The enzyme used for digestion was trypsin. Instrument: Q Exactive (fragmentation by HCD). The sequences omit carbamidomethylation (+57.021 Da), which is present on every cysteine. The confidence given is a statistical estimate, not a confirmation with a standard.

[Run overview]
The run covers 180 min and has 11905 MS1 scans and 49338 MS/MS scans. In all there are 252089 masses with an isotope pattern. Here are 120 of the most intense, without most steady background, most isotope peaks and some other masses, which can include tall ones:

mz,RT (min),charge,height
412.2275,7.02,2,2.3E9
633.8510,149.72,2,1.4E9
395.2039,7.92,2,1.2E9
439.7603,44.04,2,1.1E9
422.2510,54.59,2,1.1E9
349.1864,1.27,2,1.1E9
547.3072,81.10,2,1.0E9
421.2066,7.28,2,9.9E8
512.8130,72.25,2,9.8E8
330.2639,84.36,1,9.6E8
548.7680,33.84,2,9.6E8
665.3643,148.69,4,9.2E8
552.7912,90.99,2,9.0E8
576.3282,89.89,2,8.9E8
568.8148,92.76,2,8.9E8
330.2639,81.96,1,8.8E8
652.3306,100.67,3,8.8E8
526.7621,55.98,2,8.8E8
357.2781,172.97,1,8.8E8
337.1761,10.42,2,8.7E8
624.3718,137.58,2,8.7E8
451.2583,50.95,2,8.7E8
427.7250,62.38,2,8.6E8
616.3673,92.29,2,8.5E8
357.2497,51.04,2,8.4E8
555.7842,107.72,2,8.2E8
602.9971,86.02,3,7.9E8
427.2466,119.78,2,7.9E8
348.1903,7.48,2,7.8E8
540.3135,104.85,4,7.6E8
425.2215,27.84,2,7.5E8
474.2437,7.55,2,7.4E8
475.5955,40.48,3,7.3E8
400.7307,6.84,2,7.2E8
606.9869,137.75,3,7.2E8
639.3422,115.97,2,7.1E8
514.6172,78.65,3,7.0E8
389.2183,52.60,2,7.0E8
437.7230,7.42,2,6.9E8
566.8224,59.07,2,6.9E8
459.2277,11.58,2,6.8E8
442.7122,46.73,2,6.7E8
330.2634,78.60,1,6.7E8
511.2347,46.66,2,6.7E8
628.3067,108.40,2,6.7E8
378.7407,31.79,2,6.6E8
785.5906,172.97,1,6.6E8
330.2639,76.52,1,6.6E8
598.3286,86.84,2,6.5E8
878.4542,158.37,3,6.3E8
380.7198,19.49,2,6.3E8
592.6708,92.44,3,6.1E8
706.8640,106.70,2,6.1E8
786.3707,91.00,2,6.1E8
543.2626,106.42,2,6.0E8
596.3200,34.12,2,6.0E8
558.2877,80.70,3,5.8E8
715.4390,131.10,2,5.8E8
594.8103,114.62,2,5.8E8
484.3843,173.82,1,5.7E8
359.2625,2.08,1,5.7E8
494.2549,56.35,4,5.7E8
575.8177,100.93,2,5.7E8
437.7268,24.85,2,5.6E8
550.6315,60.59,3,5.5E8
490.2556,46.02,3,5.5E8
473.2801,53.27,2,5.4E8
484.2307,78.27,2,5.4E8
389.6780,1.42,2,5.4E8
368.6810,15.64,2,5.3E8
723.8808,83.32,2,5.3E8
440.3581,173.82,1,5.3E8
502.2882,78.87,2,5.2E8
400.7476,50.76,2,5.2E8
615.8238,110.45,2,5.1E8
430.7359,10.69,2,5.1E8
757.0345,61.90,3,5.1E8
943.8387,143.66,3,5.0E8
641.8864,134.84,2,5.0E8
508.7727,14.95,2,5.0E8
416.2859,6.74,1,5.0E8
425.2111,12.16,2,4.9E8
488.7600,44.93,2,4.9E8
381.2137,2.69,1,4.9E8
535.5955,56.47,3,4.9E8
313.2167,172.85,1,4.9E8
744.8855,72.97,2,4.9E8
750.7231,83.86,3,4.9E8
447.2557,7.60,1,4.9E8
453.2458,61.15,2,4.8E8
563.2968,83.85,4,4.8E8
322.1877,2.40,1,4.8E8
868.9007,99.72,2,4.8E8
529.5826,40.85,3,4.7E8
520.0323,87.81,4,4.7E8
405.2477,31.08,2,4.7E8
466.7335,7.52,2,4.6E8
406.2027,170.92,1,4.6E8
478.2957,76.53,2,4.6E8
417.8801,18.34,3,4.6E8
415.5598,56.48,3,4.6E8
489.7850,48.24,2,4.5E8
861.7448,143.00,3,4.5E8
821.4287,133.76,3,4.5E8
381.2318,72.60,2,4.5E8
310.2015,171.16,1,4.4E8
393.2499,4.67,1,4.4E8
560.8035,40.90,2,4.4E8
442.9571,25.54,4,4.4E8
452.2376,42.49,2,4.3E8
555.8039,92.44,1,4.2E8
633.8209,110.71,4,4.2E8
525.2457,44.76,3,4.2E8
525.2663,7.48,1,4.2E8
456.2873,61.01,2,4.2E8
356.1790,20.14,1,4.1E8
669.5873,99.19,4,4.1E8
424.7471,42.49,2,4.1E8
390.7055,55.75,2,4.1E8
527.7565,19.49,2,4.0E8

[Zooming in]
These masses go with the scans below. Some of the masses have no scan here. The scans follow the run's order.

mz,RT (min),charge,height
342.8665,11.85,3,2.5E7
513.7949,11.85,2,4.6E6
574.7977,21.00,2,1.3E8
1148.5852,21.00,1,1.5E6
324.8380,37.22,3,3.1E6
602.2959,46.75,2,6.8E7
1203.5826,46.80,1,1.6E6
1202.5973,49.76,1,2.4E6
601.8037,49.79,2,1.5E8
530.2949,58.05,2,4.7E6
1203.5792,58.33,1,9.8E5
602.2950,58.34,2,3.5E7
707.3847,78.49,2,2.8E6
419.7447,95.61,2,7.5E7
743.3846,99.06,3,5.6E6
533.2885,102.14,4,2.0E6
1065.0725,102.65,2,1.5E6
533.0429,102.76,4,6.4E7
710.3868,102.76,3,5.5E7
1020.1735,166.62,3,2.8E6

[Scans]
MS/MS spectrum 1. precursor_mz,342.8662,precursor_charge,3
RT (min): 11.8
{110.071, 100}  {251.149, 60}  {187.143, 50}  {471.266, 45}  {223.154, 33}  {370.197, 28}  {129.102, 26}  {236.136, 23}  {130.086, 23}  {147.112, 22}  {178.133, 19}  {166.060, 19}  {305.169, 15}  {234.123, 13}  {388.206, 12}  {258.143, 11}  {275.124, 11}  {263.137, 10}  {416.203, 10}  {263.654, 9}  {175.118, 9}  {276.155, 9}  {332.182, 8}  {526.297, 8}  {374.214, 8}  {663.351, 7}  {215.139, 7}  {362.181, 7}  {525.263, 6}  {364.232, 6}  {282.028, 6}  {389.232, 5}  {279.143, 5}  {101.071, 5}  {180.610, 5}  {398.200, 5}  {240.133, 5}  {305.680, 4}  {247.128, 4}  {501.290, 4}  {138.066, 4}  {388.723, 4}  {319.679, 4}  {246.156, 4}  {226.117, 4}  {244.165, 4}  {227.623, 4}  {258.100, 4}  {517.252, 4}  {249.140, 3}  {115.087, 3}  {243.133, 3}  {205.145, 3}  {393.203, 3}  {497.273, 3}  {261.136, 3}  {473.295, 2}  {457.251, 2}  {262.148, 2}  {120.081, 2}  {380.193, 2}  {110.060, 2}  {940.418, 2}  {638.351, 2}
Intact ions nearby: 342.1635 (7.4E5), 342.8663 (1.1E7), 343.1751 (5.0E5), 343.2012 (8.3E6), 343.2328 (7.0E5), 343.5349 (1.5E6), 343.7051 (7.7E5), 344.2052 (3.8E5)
Annotation: 147.112 -> y1 +K, 276.155 -> y2 +E, 526.297 -> y4 +HL, 263.654 -> y4(2+), 663.351 -> y5 +H, 332.182 -> y5(2+), 388.723 -> y6(2+) +L, 457.251 -> y7(2+) +H, 305.169 -> y7(3+), 251.149 -> b2 +LH, 364.232 -> b3 +L, 501.290 -> b4 +H, 638.351 -> b5 +H, 319.679 -> b5(2+), 129.102 -> y1-H2O, 130.086 -> y1-NH3, 258.143 -> y2-H2O, 223.154 -> a2, 473.295 -> a4, 215.139 -> int(LE-CO), 243.133 -> int(LE), 247.128 -> int(HH-CO), 275.124 -> int(HH), 362.181 -> int(HLE-H2O), 380.193 -> int(HLE), 388.206 -> int(HLH), 517.252 -> int(HHLE), 525.263 -> int(HLHH), 110.071 -> immonium H
Best match: LHLHHLEK
Estimated confidence: 0.99

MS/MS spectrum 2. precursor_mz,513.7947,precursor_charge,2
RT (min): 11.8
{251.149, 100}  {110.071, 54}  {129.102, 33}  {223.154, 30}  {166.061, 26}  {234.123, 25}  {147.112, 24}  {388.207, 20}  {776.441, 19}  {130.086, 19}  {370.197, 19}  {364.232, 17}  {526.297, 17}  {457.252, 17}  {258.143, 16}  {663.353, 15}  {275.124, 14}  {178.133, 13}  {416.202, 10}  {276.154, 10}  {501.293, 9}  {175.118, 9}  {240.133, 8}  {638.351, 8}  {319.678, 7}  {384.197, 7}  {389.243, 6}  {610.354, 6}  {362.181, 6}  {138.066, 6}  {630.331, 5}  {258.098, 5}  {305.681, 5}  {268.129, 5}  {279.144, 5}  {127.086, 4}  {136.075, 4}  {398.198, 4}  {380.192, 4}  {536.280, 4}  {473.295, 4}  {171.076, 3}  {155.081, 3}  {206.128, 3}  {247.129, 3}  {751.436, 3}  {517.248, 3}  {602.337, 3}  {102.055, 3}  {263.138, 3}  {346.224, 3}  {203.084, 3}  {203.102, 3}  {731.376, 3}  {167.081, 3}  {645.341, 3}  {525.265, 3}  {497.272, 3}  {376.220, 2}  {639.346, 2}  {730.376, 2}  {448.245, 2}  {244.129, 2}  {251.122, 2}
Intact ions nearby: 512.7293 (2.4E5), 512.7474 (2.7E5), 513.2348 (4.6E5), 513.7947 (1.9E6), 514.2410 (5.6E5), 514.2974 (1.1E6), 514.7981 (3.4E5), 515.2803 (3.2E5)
Same neutral mass as scan 1, in a different charge state and at about the same time. The peaks in common include that scan's b4, b5, b5(2+), y1, y2, y4, y5 and y7(2+).
Annotation: 147.112 -> y1 +K, 276.154 -> y2 +E, 526.297 -> y4 +HL, 663.353 -> y5 +H, 776.441 -> y6 +L, 457.252 -> y7(2+) +H, 251.149 -> b2 +LH, 364.232 -> b3 +L, 501.293 -> b4 +H, 638.351 -> b5 +H, 319.678 -> b5(2+), 751.436 -> b6 +L, 376.220 -> b6(2+), 129.102 -> y1-H2O, 130.086 -> y1-NH3, 258.143 -> y2-H2O, 645.341 -> y5-H2O, 448.245 -> y7-H2O(2+), 346.224 -> b3-H2O, 223.154 -> a2, 473.295 -> a4, 610.354 -> a5, 247.129 -> int(HH-CO), 275.124 -> int(HH), 362.181 -> int(HLE-H2O), 380.192 -> int(HLE), 388.207 -> int(HLH), 517.248 -> int(HHLE), 525.265 -> int(HLHH), 102.055 -> immonium E, 110.071 -> immonium H
Best match: LHLHHLEK
Estimated confidence: 0.99

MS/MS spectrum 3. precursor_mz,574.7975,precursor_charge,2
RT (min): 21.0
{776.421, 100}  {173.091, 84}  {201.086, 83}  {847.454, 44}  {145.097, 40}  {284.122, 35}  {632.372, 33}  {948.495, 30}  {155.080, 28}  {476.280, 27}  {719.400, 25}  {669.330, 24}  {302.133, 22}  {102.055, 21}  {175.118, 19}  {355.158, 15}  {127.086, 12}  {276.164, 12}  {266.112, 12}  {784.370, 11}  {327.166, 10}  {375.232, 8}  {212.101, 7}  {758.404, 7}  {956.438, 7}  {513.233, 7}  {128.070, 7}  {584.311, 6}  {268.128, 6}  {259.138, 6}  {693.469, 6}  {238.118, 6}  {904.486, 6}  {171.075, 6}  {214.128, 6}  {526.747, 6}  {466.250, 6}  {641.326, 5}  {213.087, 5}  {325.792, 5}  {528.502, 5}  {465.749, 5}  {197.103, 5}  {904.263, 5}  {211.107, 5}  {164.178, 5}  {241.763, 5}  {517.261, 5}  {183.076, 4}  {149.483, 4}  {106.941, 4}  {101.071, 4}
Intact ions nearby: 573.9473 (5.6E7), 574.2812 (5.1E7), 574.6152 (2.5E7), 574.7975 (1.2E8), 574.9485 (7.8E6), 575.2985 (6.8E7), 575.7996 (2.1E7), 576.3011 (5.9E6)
Annotation: 175.118 -> y1 +R, 276.164 -> y2 +T, 375.232 -> y3 +V, 476.280 -> y4 +T, 632.372 -> y6 +GV, 719.400 -> y7 +S, 776.421 -> y8 +G, 847.454 -> y9 +A, 201.086 -> b2 +AE, 302.133 -> b3 +T, 259.138 -> y2-NH3, 758.404 -> y8-H2O, 465.749 -> y10-H2O(2+), 183.076 -> b2-H2O, 284.122 -> b3-H2O, 355.158 -> b4-H2O, 173.091 -> a2, 102.055 -> immonium E, 466.250 -> y10-H2O(2+) isotope
Best match: AETAGSGVTVTR
Estimated confidence: 0.99

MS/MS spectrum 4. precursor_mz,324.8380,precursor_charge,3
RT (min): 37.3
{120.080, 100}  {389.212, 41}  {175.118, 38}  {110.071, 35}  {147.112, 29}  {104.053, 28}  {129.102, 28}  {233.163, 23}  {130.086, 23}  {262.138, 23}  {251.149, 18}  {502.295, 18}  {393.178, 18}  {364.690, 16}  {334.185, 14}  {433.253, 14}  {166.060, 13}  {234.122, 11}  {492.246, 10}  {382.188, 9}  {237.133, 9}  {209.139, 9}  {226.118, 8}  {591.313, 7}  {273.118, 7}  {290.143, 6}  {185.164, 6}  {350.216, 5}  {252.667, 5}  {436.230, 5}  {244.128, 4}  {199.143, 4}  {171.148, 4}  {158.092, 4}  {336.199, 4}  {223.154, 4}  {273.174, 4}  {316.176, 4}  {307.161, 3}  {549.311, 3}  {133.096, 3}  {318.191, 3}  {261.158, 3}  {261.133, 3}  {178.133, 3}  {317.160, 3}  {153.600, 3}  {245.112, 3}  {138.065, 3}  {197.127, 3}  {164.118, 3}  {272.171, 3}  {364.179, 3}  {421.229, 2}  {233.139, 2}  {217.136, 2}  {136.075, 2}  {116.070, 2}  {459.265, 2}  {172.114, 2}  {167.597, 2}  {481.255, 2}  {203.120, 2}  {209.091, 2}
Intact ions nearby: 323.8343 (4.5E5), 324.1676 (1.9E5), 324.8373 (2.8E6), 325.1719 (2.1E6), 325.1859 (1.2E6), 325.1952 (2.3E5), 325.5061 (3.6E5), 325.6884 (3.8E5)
Annotation: 147.112 -> y1 +K, 262.138 -> y2 +D, 393.178 -> y3 +M, 492.246 -> y4 +V, 591.313 -> y5 +V, 364.690 -> y6(2+) +H, 421.229 -> y7(2+) +I, 382.188 -> b3 +MIH, 481.255 -> b4 +V, 129.102 -> y1-H2O, 130.086 -> y1-NH3, 244.128 -> y2-H2O, 245.112 -> y2-NH3, 364.179 -> b3-H2O, 217.136 -> a2, 336.199 -> int(HVV), 350.216 -> int(IHV), 104.053 -> immonium M, 110.071 -> immonium H
Best match: MIHVVMDK
Estimated confidence: 0.99

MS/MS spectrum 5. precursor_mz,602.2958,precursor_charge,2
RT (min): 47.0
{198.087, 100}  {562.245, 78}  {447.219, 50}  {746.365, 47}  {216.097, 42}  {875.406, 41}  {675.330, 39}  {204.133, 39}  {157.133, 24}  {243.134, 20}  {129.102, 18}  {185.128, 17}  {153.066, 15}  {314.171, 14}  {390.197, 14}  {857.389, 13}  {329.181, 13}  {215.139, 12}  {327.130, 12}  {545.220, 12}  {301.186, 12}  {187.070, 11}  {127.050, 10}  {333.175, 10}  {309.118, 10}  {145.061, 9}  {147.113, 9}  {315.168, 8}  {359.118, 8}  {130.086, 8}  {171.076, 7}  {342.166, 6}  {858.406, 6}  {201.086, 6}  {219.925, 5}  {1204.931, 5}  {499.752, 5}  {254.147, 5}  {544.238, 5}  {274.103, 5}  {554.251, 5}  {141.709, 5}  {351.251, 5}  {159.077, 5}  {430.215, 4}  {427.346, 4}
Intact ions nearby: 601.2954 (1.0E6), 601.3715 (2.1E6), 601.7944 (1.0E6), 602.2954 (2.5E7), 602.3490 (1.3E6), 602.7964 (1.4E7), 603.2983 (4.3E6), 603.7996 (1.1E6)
Annotation: 147.113 -> y1 +K, 204.133 -> y2 +G, 333.175 -> y3 +E, 390.197 -> y4 +G, 447.219 -> y5 +G, 562.245 -> y6 +N[Deamidated], 675.330 -> y7 +L, 746.365 -> y8 +A, 875.406 -> y9 +E, 145.061 -> b2 +GS, 216.097 -> b3 +A, 329.181 -> b4 +L, 129.102 -> y1-H2O, 130.086 -> y1-NH3, 315.168 -> y3-H2O, 544.238 -> y6-H2O, 545.220 -> y6-NH3, 127.050 -> b2-H2O, 198.087 -> b3-H2O, 301.186 -> a4, 157.133 -> int(AL-CO), 159.077 -> int(SA), 185.128 -> int(AL), 187.070 -> int(GE), 201.086 -> int(EA), 215.139 -> int(LE-CO), 243.134 -> int(LE), 314.171 -> int(ALE), 359.118 -> int(N[Deamidated]GGE)
Best match: GSALEALN[Deamidated]GGEGK
Estimated confidence: 0.99

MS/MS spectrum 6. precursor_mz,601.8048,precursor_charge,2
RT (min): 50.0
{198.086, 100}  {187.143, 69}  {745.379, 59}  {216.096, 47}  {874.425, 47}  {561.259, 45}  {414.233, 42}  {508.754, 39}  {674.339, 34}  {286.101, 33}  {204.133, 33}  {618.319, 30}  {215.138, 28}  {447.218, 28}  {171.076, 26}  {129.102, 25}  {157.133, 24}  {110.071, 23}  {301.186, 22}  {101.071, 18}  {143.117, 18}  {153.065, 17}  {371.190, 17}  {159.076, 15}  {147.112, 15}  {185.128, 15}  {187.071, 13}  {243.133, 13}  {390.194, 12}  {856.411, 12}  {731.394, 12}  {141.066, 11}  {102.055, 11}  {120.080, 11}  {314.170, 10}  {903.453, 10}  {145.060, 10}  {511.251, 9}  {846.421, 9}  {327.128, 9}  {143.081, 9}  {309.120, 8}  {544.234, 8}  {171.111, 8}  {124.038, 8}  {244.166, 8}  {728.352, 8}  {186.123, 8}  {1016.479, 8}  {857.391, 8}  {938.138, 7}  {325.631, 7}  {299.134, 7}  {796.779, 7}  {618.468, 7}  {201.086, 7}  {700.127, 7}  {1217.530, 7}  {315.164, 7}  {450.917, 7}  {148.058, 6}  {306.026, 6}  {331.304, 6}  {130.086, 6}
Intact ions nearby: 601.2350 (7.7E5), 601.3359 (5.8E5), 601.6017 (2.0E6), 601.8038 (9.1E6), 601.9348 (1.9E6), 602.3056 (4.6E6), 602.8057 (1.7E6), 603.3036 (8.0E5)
Compared with scan 5, the neutral mass is about 0.98 Da lighter. Shared peaks include scan 5's b2, b3, y1, y2, y4 and y5. Moved by the same mass: scan 5's y6 to 561.259, y7 to 674.339, y8 to 745.379, y9 to 874.425.
Annotation: 147.112 -> y1 +K, 204.133 -> y2 +G, 390.194 -> y4 +GE, 447.218 -> y5 +G, 561.259 -> y6 +N, 674.339 -> y7 +L, 745.379 -> y8 +A, 874.425 -> y9 +E, 145.060 -> b2 +GS, 216.096 -> b3 +A, 129.102 -> y1-H2O, 130.086 -> y1-NH3, 186.123 -> y2-H2O, 315.164 -> y3-H2O, 544.234 -> y6-NH3, 728.352 -> y8-NH3, 856.411 -> y9-H2O, 857.391 -> y9-NH3, 198.086 -> b3-H2O, 511.251 -> b6-H2O, 141.066 -> int(SA-H2O), 157.133 -> int(AL-CO), 159.076 -> int(SA), 185.128 -> int(AL), 187.071 -> int(GE), 201.086 -> int(EA), 215.138 -> int(LE-CO), 243.133 -> int(LE), 314.170 -> int(ALE), 102.055 -> immonium E
Best match: GSALEALNGGEGK
Estimated confidence: 0.99

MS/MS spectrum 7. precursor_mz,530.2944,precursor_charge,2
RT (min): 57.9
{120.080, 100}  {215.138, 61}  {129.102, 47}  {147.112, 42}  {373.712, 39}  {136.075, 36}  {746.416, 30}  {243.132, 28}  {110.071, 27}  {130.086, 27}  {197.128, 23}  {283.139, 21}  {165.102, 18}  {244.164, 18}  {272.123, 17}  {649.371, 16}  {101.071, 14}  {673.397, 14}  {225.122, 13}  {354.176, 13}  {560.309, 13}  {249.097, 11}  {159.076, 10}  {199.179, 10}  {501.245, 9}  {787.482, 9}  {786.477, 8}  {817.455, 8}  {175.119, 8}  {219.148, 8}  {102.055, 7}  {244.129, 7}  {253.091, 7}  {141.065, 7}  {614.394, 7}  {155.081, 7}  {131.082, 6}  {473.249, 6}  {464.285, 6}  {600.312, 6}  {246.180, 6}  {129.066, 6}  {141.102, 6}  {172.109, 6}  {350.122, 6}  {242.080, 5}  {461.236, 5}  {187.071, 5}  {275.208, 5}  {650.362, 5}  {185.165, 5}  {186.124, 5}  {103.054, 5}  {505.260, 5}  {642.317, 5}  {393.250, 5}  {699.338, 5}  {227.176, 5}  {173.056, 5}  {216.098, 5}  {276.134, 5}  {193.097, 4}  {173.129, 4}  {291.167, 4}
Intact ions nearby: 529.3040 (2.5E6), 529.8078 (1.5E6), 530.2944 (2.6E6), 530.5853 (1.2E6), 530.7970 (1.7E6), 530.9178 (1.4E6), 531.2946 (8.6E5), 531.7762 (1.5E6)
Annotation: 147.112 -> y1 +K, 246.180 -> y2 +V, 393.250 -> y3 +F, 464.285 -> y4 +A, 649.371 -> y6 +GQ, 746.416 -> y7 +P, 373.712 -> y7(2+), 817.455 -> y8 +A, 243.132 -> b2 +EL, 129.102 -> y1-H2O, 130.086 -> y1-NH3, 225.122 -> b2-H2O, 102.055 -> a1, 215.138 -> a2, 155.081 -> int(PG), 283.139 -> int(PGQ), 354.176 -> int(APGQ), 501.245 -> int(PGQAF), 600.312 -> int(PGQAFV), 101.071 -> immonium Q, 120.080 -> immonium F
Best match: ELAPGQAFVK
Estimated confidence: 0.99

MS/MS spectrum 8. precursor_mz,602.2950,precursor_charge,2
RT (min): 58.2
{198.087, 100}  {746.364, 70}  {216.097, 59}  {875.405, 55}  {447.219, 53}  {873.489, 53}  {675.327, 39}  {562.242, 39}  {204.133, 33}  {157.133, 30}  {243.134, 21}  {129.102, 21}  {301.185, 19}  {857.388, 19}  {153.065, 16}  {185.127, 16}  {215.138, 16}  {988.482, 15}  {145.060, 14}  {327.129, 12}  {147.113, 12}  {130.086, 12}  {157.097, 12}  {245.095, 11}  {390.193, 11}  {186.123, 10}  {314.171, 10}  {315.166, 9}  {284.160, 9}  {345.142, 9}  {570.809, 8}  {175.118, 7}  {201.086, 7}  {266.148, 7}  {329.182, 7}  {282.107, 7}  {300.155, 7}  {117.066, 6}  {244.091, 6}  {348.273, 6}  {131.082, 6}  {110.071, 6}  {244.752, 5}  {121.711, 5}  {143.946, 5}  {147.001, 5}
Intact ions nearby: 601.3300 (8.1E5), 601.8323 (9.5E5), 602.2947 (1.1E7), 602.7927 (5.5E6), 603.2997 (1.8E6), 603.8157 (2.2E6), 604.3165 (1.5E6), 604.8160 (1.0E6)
Same precursor as scan 5, but 11 min later. Shared peaks include that scan's y1, y2, y4, y5, y6, y7, y8 and y9.
Annotation: 147.113 -> y1 +K, 204.133 -> y2 +G, 390.193 -> y4 +GE, 447.219 -> y5 +G, 562.242 -> y6 +N[Deamidated], 675.327 -> y7 +L, 746.364 -> y8 +A, 875.405 -> y9 +E, 988.482 -> y10 +L, 145.060 -> b2 +GS, 216.097 -> b3 +A, 329.182 -> b4 +L, 129.102 -> y1-H2O, 130.086 -> y1-NH3, 186.123 -> y2-H2O, 315.166 -> y3-H2O, 857.388 -> y9-H2O, 198.087 -> b3-H2O, 117.066 -> a2, 301.185 -> a4, 157.133 -> int(AL-CO), 185.127 -> int(AL), 201.086 -> int(EA), 215.138 -> int(LE-CO), 243.134 -> int(LE), 244.091 -> int(GGE), 300.155 -> int(ALN[Deamidated]), 314.171 -> int(ALE)
Best match: GSALEALN[Deamidated]GGEGK
Estimated confidence: 0.99

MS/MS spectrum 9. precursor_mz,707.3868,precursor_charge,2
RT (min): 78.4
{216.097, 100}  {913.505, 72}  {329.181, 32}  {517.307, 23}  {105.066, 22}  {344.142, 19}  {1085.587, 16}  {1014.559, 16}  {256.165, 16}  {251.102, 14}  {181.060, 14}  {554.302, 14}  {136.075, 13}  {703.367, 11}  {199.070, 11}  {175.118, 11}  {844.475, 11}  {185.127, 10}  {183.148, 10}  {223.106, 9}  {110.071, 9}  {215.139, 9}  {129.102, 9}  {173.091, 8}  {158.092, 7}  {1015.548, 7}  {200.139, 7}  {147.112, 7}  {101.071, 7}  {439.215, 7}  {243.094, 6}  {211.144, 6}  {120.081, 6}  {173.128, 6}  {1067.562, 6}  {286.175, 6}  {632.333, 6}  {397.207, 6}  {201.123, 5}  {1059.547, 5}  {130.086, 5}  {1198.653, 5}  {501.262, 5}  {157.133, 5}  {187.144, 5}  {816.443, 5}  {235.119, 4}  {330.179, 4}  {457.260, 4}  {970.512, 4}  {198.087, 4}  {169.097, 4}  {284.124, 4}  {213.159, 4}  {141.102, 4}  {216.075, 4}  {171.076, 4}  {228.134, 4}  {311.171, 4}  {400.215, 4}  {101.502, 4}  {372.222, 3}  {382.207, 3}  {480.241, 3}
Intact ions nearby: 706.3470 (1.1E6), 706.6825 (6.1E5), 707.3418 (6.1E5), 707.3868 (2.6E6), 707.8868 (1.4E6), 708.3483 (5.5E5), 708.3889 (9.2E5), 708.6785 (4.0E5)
Annotation: 175.118 -> y1 +R, 517.307 -> y5, 632.333 -> y6 +D, 703.367 -> y7 +A, 816.443 -> y8 +I, 913.505 -> y9 +P, 457.260 -> y9(2+), 1014.559 -> y10 +T, 1085.587 -> y11 +A, 1198.653 -> y12 +L, 216.097 -> b2 +SQ, 329.181 -> b3 +L, 400.215 -> b4 +A, 501.262 -> b5 +T, 1067.562 -> b11, 158.092 -> y1-NH3, 330.179 -> y3-NH3, 198.087 -> b2-H2O, 199.070 -> b2-NH3, 311.171 -> b3-H2O, 382.207 -> b4-H2O, 372.222 -> a4, 157.133 -> int(LA-CO), 173.091 -> int(AT), 173.128 -> int(VT-CO), 183.148 -> int(PI-CO), 185.127 -> int(LA), 201.123 -> int(VT), 211.144 -> int(PI), 286.175 -> int(LAT), 397.207 -> int(PIAD), 101.071 -> immonium Q
Best match: SQLATPIADAVTAR
Estimated confidence: 0.99

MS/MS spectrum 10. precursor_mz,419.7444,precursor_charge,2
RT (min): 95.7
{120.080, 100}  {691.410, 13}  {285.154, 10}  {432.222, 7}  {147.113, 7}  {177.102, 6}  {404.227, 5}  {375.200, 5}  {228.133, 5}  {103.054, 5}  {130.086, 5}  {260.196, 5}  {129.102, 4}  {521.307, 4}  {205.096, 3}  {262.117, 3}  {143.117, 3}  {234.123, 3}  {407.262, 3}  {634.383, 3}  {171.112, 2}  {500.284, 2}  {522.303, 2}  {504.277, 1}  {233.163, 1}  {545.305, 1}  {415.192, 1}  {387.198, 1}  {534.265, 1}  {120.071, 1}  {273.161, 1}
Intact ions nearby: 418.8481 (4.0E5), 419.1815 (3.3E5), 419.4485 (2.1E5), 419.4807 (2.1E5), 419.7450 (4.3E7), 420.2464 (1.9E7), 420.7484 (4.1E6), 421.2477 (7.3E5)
Annotation: 147.113 -> y1 +K, 260.196 -> y2 +I, 407.262 -> y3 +F, 521.307 -> y4 +N, 634.383 -> y5 +L, 691.410 -> y6 +G, 205.096 -> b2 +FG, 432.222 -> b4 +LN, 129.102 -> y1-H2O, 130.086 -> y1-NH3, 504.277 -> y4-NH3, 415.192 -> b4-NH3, 177.102 -> a2, 404.227 -> a4, 143.117 -> int(GL-CO), 171.112 -> int(GL), 228.133 -> int(LN), 234.123 -> int(NF-CO), 262.117 -> int(NF), 285.154 -> int(GLN), 375.200 -> int(LNF), 120.080 -> immonium F
Best match: FGLNFIK
Estimated confidence: 0.99

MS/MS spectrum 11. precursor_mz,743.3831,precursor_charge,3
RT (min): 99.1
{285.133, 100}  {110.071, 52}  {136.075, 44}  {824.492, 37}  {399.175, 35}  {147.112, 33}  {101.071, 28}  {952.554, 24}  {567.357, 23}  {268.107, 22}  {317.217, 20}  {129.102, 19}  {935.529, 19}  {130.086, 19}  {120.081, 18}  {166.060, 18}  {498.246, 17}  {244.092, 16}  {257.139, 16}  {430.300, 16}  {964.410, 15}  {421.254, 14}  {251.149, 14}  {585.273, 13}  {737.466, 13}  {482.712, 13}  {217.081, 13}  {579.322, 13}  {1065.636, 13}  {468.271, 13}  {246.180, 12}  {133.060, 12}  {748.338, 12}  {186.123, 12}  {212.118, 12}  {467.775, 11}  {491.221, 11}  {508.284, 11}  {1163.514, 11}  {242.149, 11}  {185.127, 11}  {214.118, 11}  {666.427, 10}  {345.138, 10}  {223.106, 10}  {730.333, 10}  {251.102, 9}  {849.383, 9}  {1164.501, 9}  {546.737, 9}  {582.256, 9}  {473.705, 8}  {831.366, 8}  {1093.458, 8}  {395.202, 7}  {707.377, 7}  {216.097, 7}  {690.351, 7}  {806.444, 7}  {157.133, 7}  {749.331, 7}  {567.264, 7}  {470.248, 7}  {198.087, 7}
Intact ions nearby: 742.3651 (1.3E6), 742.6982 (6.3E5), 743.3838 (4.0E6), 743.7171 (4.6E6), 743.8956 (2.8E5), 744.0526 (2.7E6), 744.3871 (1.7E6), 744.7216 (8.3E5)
Annotation: 147.112 -> y1 +K, 246.180 -> y2 +V, 317.217 -> y3 +A, 430.300 -> y4 +L, 567.357 -> y5 +H, 666.427 -> y6 +V, 737.466 -> y7 +A, 824.492 -> y8 +S, 952.554 -> y9 +Q, 1065.636 -> y10 +L, 285.133 -> b2 +FH, 399.175 -> b3 +N, 498.246 -> b4 +V, 585.273 -> b5 +S, 748.338 -> b6 +Y, 849.383 -> b7 +T, 964.410 -> b8 +D, 482.712 -> b8(2+), 546.737 -> b9(2+) +Q, 1163.514 -> b10 +A, 582.256 -> b10(2+), 129.102 -> y1-H2O, 130.086 -> y1-NH3, 935.529 -> y9-NH3, 467.775 -> y9-H2O(2+), 468.271 -> y9-NH3(2+), 567.264 -> b5-H2O, 730.333 -> b6-H2O, 831.366 -> b7-H2O, 473.705 -> b8-H2O(2+), 257.139 -> a2, 470.248 -> a4, 157.133 -> int(AL-CO), 185.127 -> int(AL), 186.123 -> int(NV-CO), 198.087 -> int(QS-H2O), 214.118 -> int(NV), 216.097 -> int(QS), 217.081 -> int(TD), 223.106 -> int(SY-CO), 242.149 -> int(LQ), 244.092 -> int(DQ), 251.102 -> int(SY), 251.149 -> int(HL), 345.138 -> int(TDQ), 395.202 -> int(SAVH), 421.254 -> int(AVHL), 101.071 -> immonium Q, 110.071 -> immonium H, 120.081 -> immonium F, 136.075 -> immonium Y
Best match: FHNVSYTDQALQSAVHLAVK
Estimated confidence: 0.99

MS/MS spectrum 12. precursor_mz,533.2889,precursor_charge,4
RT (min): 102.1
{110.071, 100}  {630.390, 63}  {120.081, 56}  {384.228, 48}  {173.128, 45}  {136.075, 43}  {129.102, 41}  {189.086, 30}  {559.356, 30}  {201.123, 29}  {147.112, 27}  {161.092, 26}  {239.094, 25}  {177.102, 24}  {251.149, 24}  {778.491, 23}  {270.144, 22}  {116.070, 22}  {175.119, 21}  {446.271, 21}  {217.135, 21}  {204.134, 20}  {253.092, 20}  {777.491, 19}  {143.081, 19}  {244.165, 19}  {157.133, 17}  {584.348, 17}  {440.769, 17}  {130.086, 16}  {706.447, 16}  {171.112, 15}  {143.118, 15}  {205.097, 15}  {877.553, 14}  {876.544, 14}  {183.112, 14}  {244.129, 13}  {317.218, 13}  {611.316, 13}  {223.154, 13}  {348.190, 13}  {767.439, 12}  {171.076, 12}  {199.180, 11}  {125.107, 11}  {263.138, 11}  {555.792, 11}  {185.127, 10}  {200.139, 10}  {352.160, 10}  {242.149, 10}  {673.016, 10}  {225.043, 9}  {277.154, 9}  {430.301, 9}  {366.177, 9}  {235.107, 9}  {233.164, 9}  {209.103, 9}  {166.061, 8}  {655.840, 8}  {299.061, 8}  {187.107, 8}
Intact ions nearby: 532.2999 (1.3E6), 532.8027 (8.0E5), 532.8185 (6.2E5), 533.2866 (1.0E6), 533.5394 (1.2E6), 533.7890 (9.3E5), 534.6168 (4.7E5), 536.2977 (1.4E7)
Annotation: 175.119 -> y1 +R, 446.271 -> y4 +SLA, 559.356 -> y5 +L, 630.390 -> y6 +A, 767.439 -> y7 +H, 384.228 -> y7(2+), 440.769 -> y8(2+) +L, 555.792 -> y10(2+) +N[Deamidated]D, 673.016 -> y19(3+), 201.123 -> b2 +LS, 611.316 -> y11-NH3(2+), 183.112 -> b2-H2O, 173.128 -> a2, 244.129 -> int(SGV), 352.160 -> int(VDH), 366.177 -> int(DHL), 110.071 -> immonium H
Best match: LSGVVDHLAQN[Deamidated]DLHALSLAR
Estimated confidence: 0.75
Lower-ranked matches: LSGVVDHLAQNDLHALSLAR as its M+1 isotope (confidence 0.10); other (confidence 0.15)

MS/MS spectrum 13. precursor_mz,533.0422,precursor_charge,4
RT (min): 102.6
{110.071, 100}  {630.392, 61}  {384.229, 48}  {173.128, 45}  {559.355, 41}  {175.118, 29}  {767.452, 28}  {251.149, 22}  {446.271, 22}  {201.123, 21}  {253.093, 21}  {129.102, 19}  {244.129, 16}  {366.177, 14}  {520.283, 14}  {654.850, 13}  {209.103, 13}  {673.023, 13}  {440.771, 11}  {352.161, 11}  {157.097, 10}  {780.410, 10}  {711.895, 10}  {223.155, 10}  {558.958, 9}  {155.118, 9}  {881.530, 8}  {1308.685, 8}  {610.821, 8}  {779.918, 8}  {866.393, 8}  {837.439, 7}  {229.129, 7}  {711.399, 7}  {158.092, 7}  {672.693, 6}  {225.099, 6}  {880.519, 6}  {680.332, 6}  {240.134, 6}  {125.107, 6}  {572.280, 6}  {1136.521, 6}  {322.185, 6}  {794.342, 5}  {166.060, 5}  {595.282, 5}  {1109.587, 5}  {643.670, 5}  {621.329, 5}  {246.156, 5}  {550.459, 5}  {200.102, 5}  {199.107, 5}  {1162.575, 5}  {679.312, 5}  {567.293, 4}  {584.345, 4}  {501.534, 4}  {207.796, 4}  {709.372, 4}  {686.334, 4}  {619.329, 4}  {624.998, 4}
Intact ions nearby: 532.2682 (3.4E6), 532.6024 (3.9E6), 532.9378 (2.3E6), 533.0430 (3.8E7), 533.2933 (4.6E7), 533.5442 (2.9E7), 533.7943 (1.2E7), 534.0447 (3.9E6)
Annotation: 175.118 -> y1 +R, 246.156 -> y2 +A, 446.271 -> y4 +SL, 559.355 -> y5 +L, 630.392 -> y6 +A, 767.452 -> y7 +H, 384.229 -> y7(2+), 440.771 -> y8(2+) +L, 1109.587 -> y10 +ND, 619.329 -> y11(2+) +Q, 1308.685 -> y12 +A, 654.850 -> y12(2+), 711.399 -> y13(2+) +L, 779.918 -> y14(2+) +H, 520.283 -> y14(3+), 837.439 -> y15(2+) +D, 643.670 -> y18(3+) +GVV, 672.693 -> y19(3+) +S, 201.123 -> b2 +LS, 158.092 -> y1-NH3, 229.129 -> y2-NH3, 610.821 -> y11-NH3(2+), 240.134 -> b3-H2O, 173.128 -> a2, 129.102 -> int(GV-CO), 157.097 -> int(GV), 200.102 -> int(AQ), 209.103 -> int(HA), 223.155 -> int(HL-CO), 225.099 -> int(DH-CO), 244.129 -> int(SGV), 251.149 -> int(HL), 253.093 -> int(DH), 322.185 -> int(HLA), 352.161 -> int(VDH), 366.177 -> int(DHL), 110.071 -> immonium H, 673.023 -> y19(3+) isotope, 711.895 -> y13(2+) isotope
Best match: LSGVVDHLAQNDLHALSLAR
Estimated confidence: 0.99

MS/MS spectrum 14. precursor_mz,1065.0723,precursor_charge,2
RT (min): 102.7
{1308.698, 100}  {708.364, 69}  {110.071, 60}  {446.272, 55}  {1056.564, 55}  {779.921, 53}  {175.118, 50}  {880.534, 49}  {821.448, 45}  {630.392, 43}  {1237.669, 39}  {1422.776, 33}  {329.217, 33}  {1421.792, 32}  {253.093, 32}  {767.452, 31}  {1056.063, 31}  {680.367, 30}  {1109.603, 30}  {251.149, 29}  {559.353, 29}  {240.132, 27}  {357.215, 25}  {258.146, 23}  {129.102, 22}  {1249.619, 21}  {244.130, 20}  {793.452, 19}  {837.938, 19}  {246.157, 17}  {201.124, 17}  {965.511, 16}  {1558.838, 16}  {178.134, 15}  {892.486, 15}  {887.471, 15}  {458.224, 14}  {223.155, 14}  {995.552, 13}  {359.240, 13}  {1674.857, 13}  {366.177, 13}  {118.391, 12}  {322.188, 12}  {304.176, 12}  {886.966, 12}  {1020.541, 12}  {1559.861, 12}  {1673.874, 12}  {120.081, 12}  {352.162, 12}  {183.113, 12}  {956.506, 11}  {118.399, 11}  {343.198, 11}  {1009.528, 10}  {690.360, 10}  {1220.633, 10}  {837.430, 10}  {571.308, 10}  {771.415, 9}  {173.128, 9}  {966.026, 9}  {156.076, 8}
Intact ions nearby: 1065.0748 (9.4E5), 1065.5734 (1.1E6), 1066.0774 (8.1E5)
The same neutral mass as scan 13, in a different charge state and at about the same time. Shared peaks include scan 13's y4, y5, y6, y7, y10, y12, y14(2+) and y15(2+).
Annotation: 175.118 -> y1 +R, 246.157 -> y2 +A, 359.240 -> y3 +L, 446.272 -> y4 +S, 559.353 -> y5 +L, 630.392 -> y6 +A, 767.452 -> y7 +H, 880.534 -> y8 +L, 995.552 -> y9 +D, 1109.603 -> y10 +N, 1237.669 -> y11 +Q, 1308.698 -> y12 +A, 1421.792 -> y13 +L, 1558.838 -> y14 +H, 779.921 -> y14(2+), 1673.874 -> y15 +D, 837.430 -> y15(2+), 886.966 -> y16(2+) +V, 201.124 -> b2 +LS, 258.146 -> b3 +G, 357.215 -> b4 +V, 571.308 -> b6 +VD, 708.364 -> b7 +H, 821.448 -> b8 +L, 892.486 -> b9 +A, 1020.541 -> b10 +Q, 1249.619 -> b12 +ND, 1220.633 -> y11-NH3, 771.415 -> y14-NH3(2+), 956.506 -> y18-NH3(2+), 183.113 -> b2-H2O, 240.132 -> b3-H2O, 690.360 -> b7-H2O, 173.128 -> a2, 329.217 -> a4, 680.367 -> a7, 793.452 -> a8, 1056.063 -> precursor-H2O(2+), 1056.564 -> precursor-NH3(2+), 223.155 -> int(HL-CO), 244.130 -> int(SGV), 251.149 -> int(HL), 253.093 -> int(DH), 322.188 -> int(HLA), 343.198 -> int(SGVV), 352.162 -> int(VDH), 366.177 -> int(DHL), 110.071 -> immonium H, 837.938 -> y15(2+) isotope, 887.471 -> y16(2+) isotope
Best match: LSGVVDHLAQNDLHALSLAR
Estimated confidence: 0.99

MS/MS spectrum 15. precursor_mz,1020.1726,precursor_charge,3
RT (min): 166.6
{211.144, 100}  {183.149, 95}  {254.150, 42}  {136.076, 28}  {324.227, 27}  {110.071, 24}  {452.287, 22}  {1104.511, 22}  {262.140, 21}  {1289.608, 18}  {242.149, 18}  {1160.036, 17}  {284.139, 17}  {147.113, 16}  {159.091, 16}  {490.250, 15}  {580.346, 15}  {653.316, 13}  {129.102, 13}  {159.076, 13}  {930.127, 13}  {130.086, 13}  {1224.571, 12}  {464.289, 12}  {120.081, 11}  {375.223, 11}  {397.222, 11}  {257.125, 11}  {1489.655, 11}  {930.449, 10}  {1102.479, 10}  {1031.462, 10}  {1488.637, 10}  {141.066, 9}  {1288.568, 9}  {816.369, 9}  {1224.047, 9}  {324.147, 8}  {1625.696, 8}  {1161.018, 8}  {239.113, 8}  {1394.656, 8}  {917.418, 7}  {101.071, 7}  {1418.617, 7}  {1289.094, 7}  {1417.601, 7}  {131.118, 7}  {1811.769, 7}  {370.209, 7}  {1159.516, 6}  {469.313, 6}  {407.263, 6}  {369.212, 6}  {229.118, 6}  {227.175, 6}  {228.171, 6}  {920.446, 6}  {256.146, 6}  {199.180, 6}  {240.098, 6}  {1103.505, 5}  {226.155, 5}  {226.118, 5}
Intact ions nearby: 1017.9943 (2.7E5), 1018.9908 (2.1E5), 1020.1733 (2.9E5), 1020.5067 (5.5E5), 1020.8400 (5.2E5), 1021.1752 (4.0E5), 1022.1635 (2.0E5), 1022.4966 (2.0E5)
Annotation: 147.113 -> y1 +K, 262.140 -> y2 +D, 375.223 -> y3 +L, 490.250 -> y4 +D, 653.316 -> y5 +Y, 816.369 -> y6 +Y, 917.418 -> y7 +T, 1031.462 -> y8 +N, 1102.479 -> y9 +A, 1288.568 -> y10 +W, 1417.601 -> y11 +E, 1488.637 -> y12 +A, 1625.696 -> y13 +H, 1811.769 -> y14 +W, 1104.511 -> y17(2+) +PWL, 1289.094 -> y20(2+) +LQQ, 159.076 -> b2 +GT, 369.212 -> b4 +IP, 129.102 -> y1-H2O, 130.086 -> y1-NH3, 1159.516 -> y18-H2O(2+), 1160.036 -> y18-NH3(2+), 1224.047 -> y19-NH3(2+), 141.066 -> b2-H2O, 254.150 -> b3-H2O, 464.289 -> b5-H2O, 183.149 -> int(IP-CO), 199.180 -> int(LL-CO), 211.144 -> int(IP), 226.118 -> int(QP), 227.175 -> int(LL), 229.118 -> int(DL), 242.149 -> int(LQ), 257.125 -> int(QQ), 284.139 -> int(PW), 324.227 -> int(IPL), 370.209 -> int(LQQ), 397.222 -> int(PWL), 452.287 -> int(PLLQ), 580.346 -> int(PLLQQ), 101.071 -> immonium Q, 110.071 -> immonium H, 136.076 -> immonium Y, 159.091 -> immonium W
Best match: GTIPLLQQPWLWHAEWANTYYDLDK
Estimated confidence: 0.99

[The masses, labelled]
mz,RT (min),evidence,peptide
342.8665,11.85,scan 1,LHLHHLEK
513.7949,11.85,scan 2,LHLHHLEK
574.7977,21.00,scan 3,AETAGSGVTVTR
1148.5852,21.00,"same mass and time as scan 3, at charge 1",AETAGSGVTVTR
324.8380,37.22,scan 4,MIHVVMDK
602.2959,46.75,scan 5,GSALEALN[Deamidated]GGEGK
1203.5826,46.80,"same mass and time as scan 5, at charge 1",GSALEALN[Deamidated]GGEGK
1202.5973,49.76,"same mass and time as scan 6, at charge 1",GSALEALNGGEGK
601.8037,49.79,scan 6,GSALEALNGGEGK
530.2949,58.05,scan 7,ELAPGQAFVK
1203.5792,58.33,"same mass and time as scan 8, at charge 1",GSALEALN[Deamidated]GGEGK
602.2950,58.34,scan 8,GSALEALN[Deamidated]GGEGK
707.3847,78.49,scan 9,SQLATPIADAVTAR
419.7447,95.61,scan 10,FGLNFIK
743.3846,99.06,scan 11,FHNVSYTDQALQSAVHLAVK
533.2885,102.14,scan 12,LSGVVDHLAQN[Deamidated]DLHALSLAR (uncertain)
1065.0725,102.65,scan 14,LSGVVDHLAQNDLHALSLAR
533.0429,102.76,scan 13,LSGVVDHLAQNDLHALSLAR
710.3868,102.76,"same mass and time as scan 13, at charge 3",LSGVVDHLAQNDLHALSLAR
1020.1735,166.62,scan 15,GTIPLLQQPWLWHAEWANTYYDLDK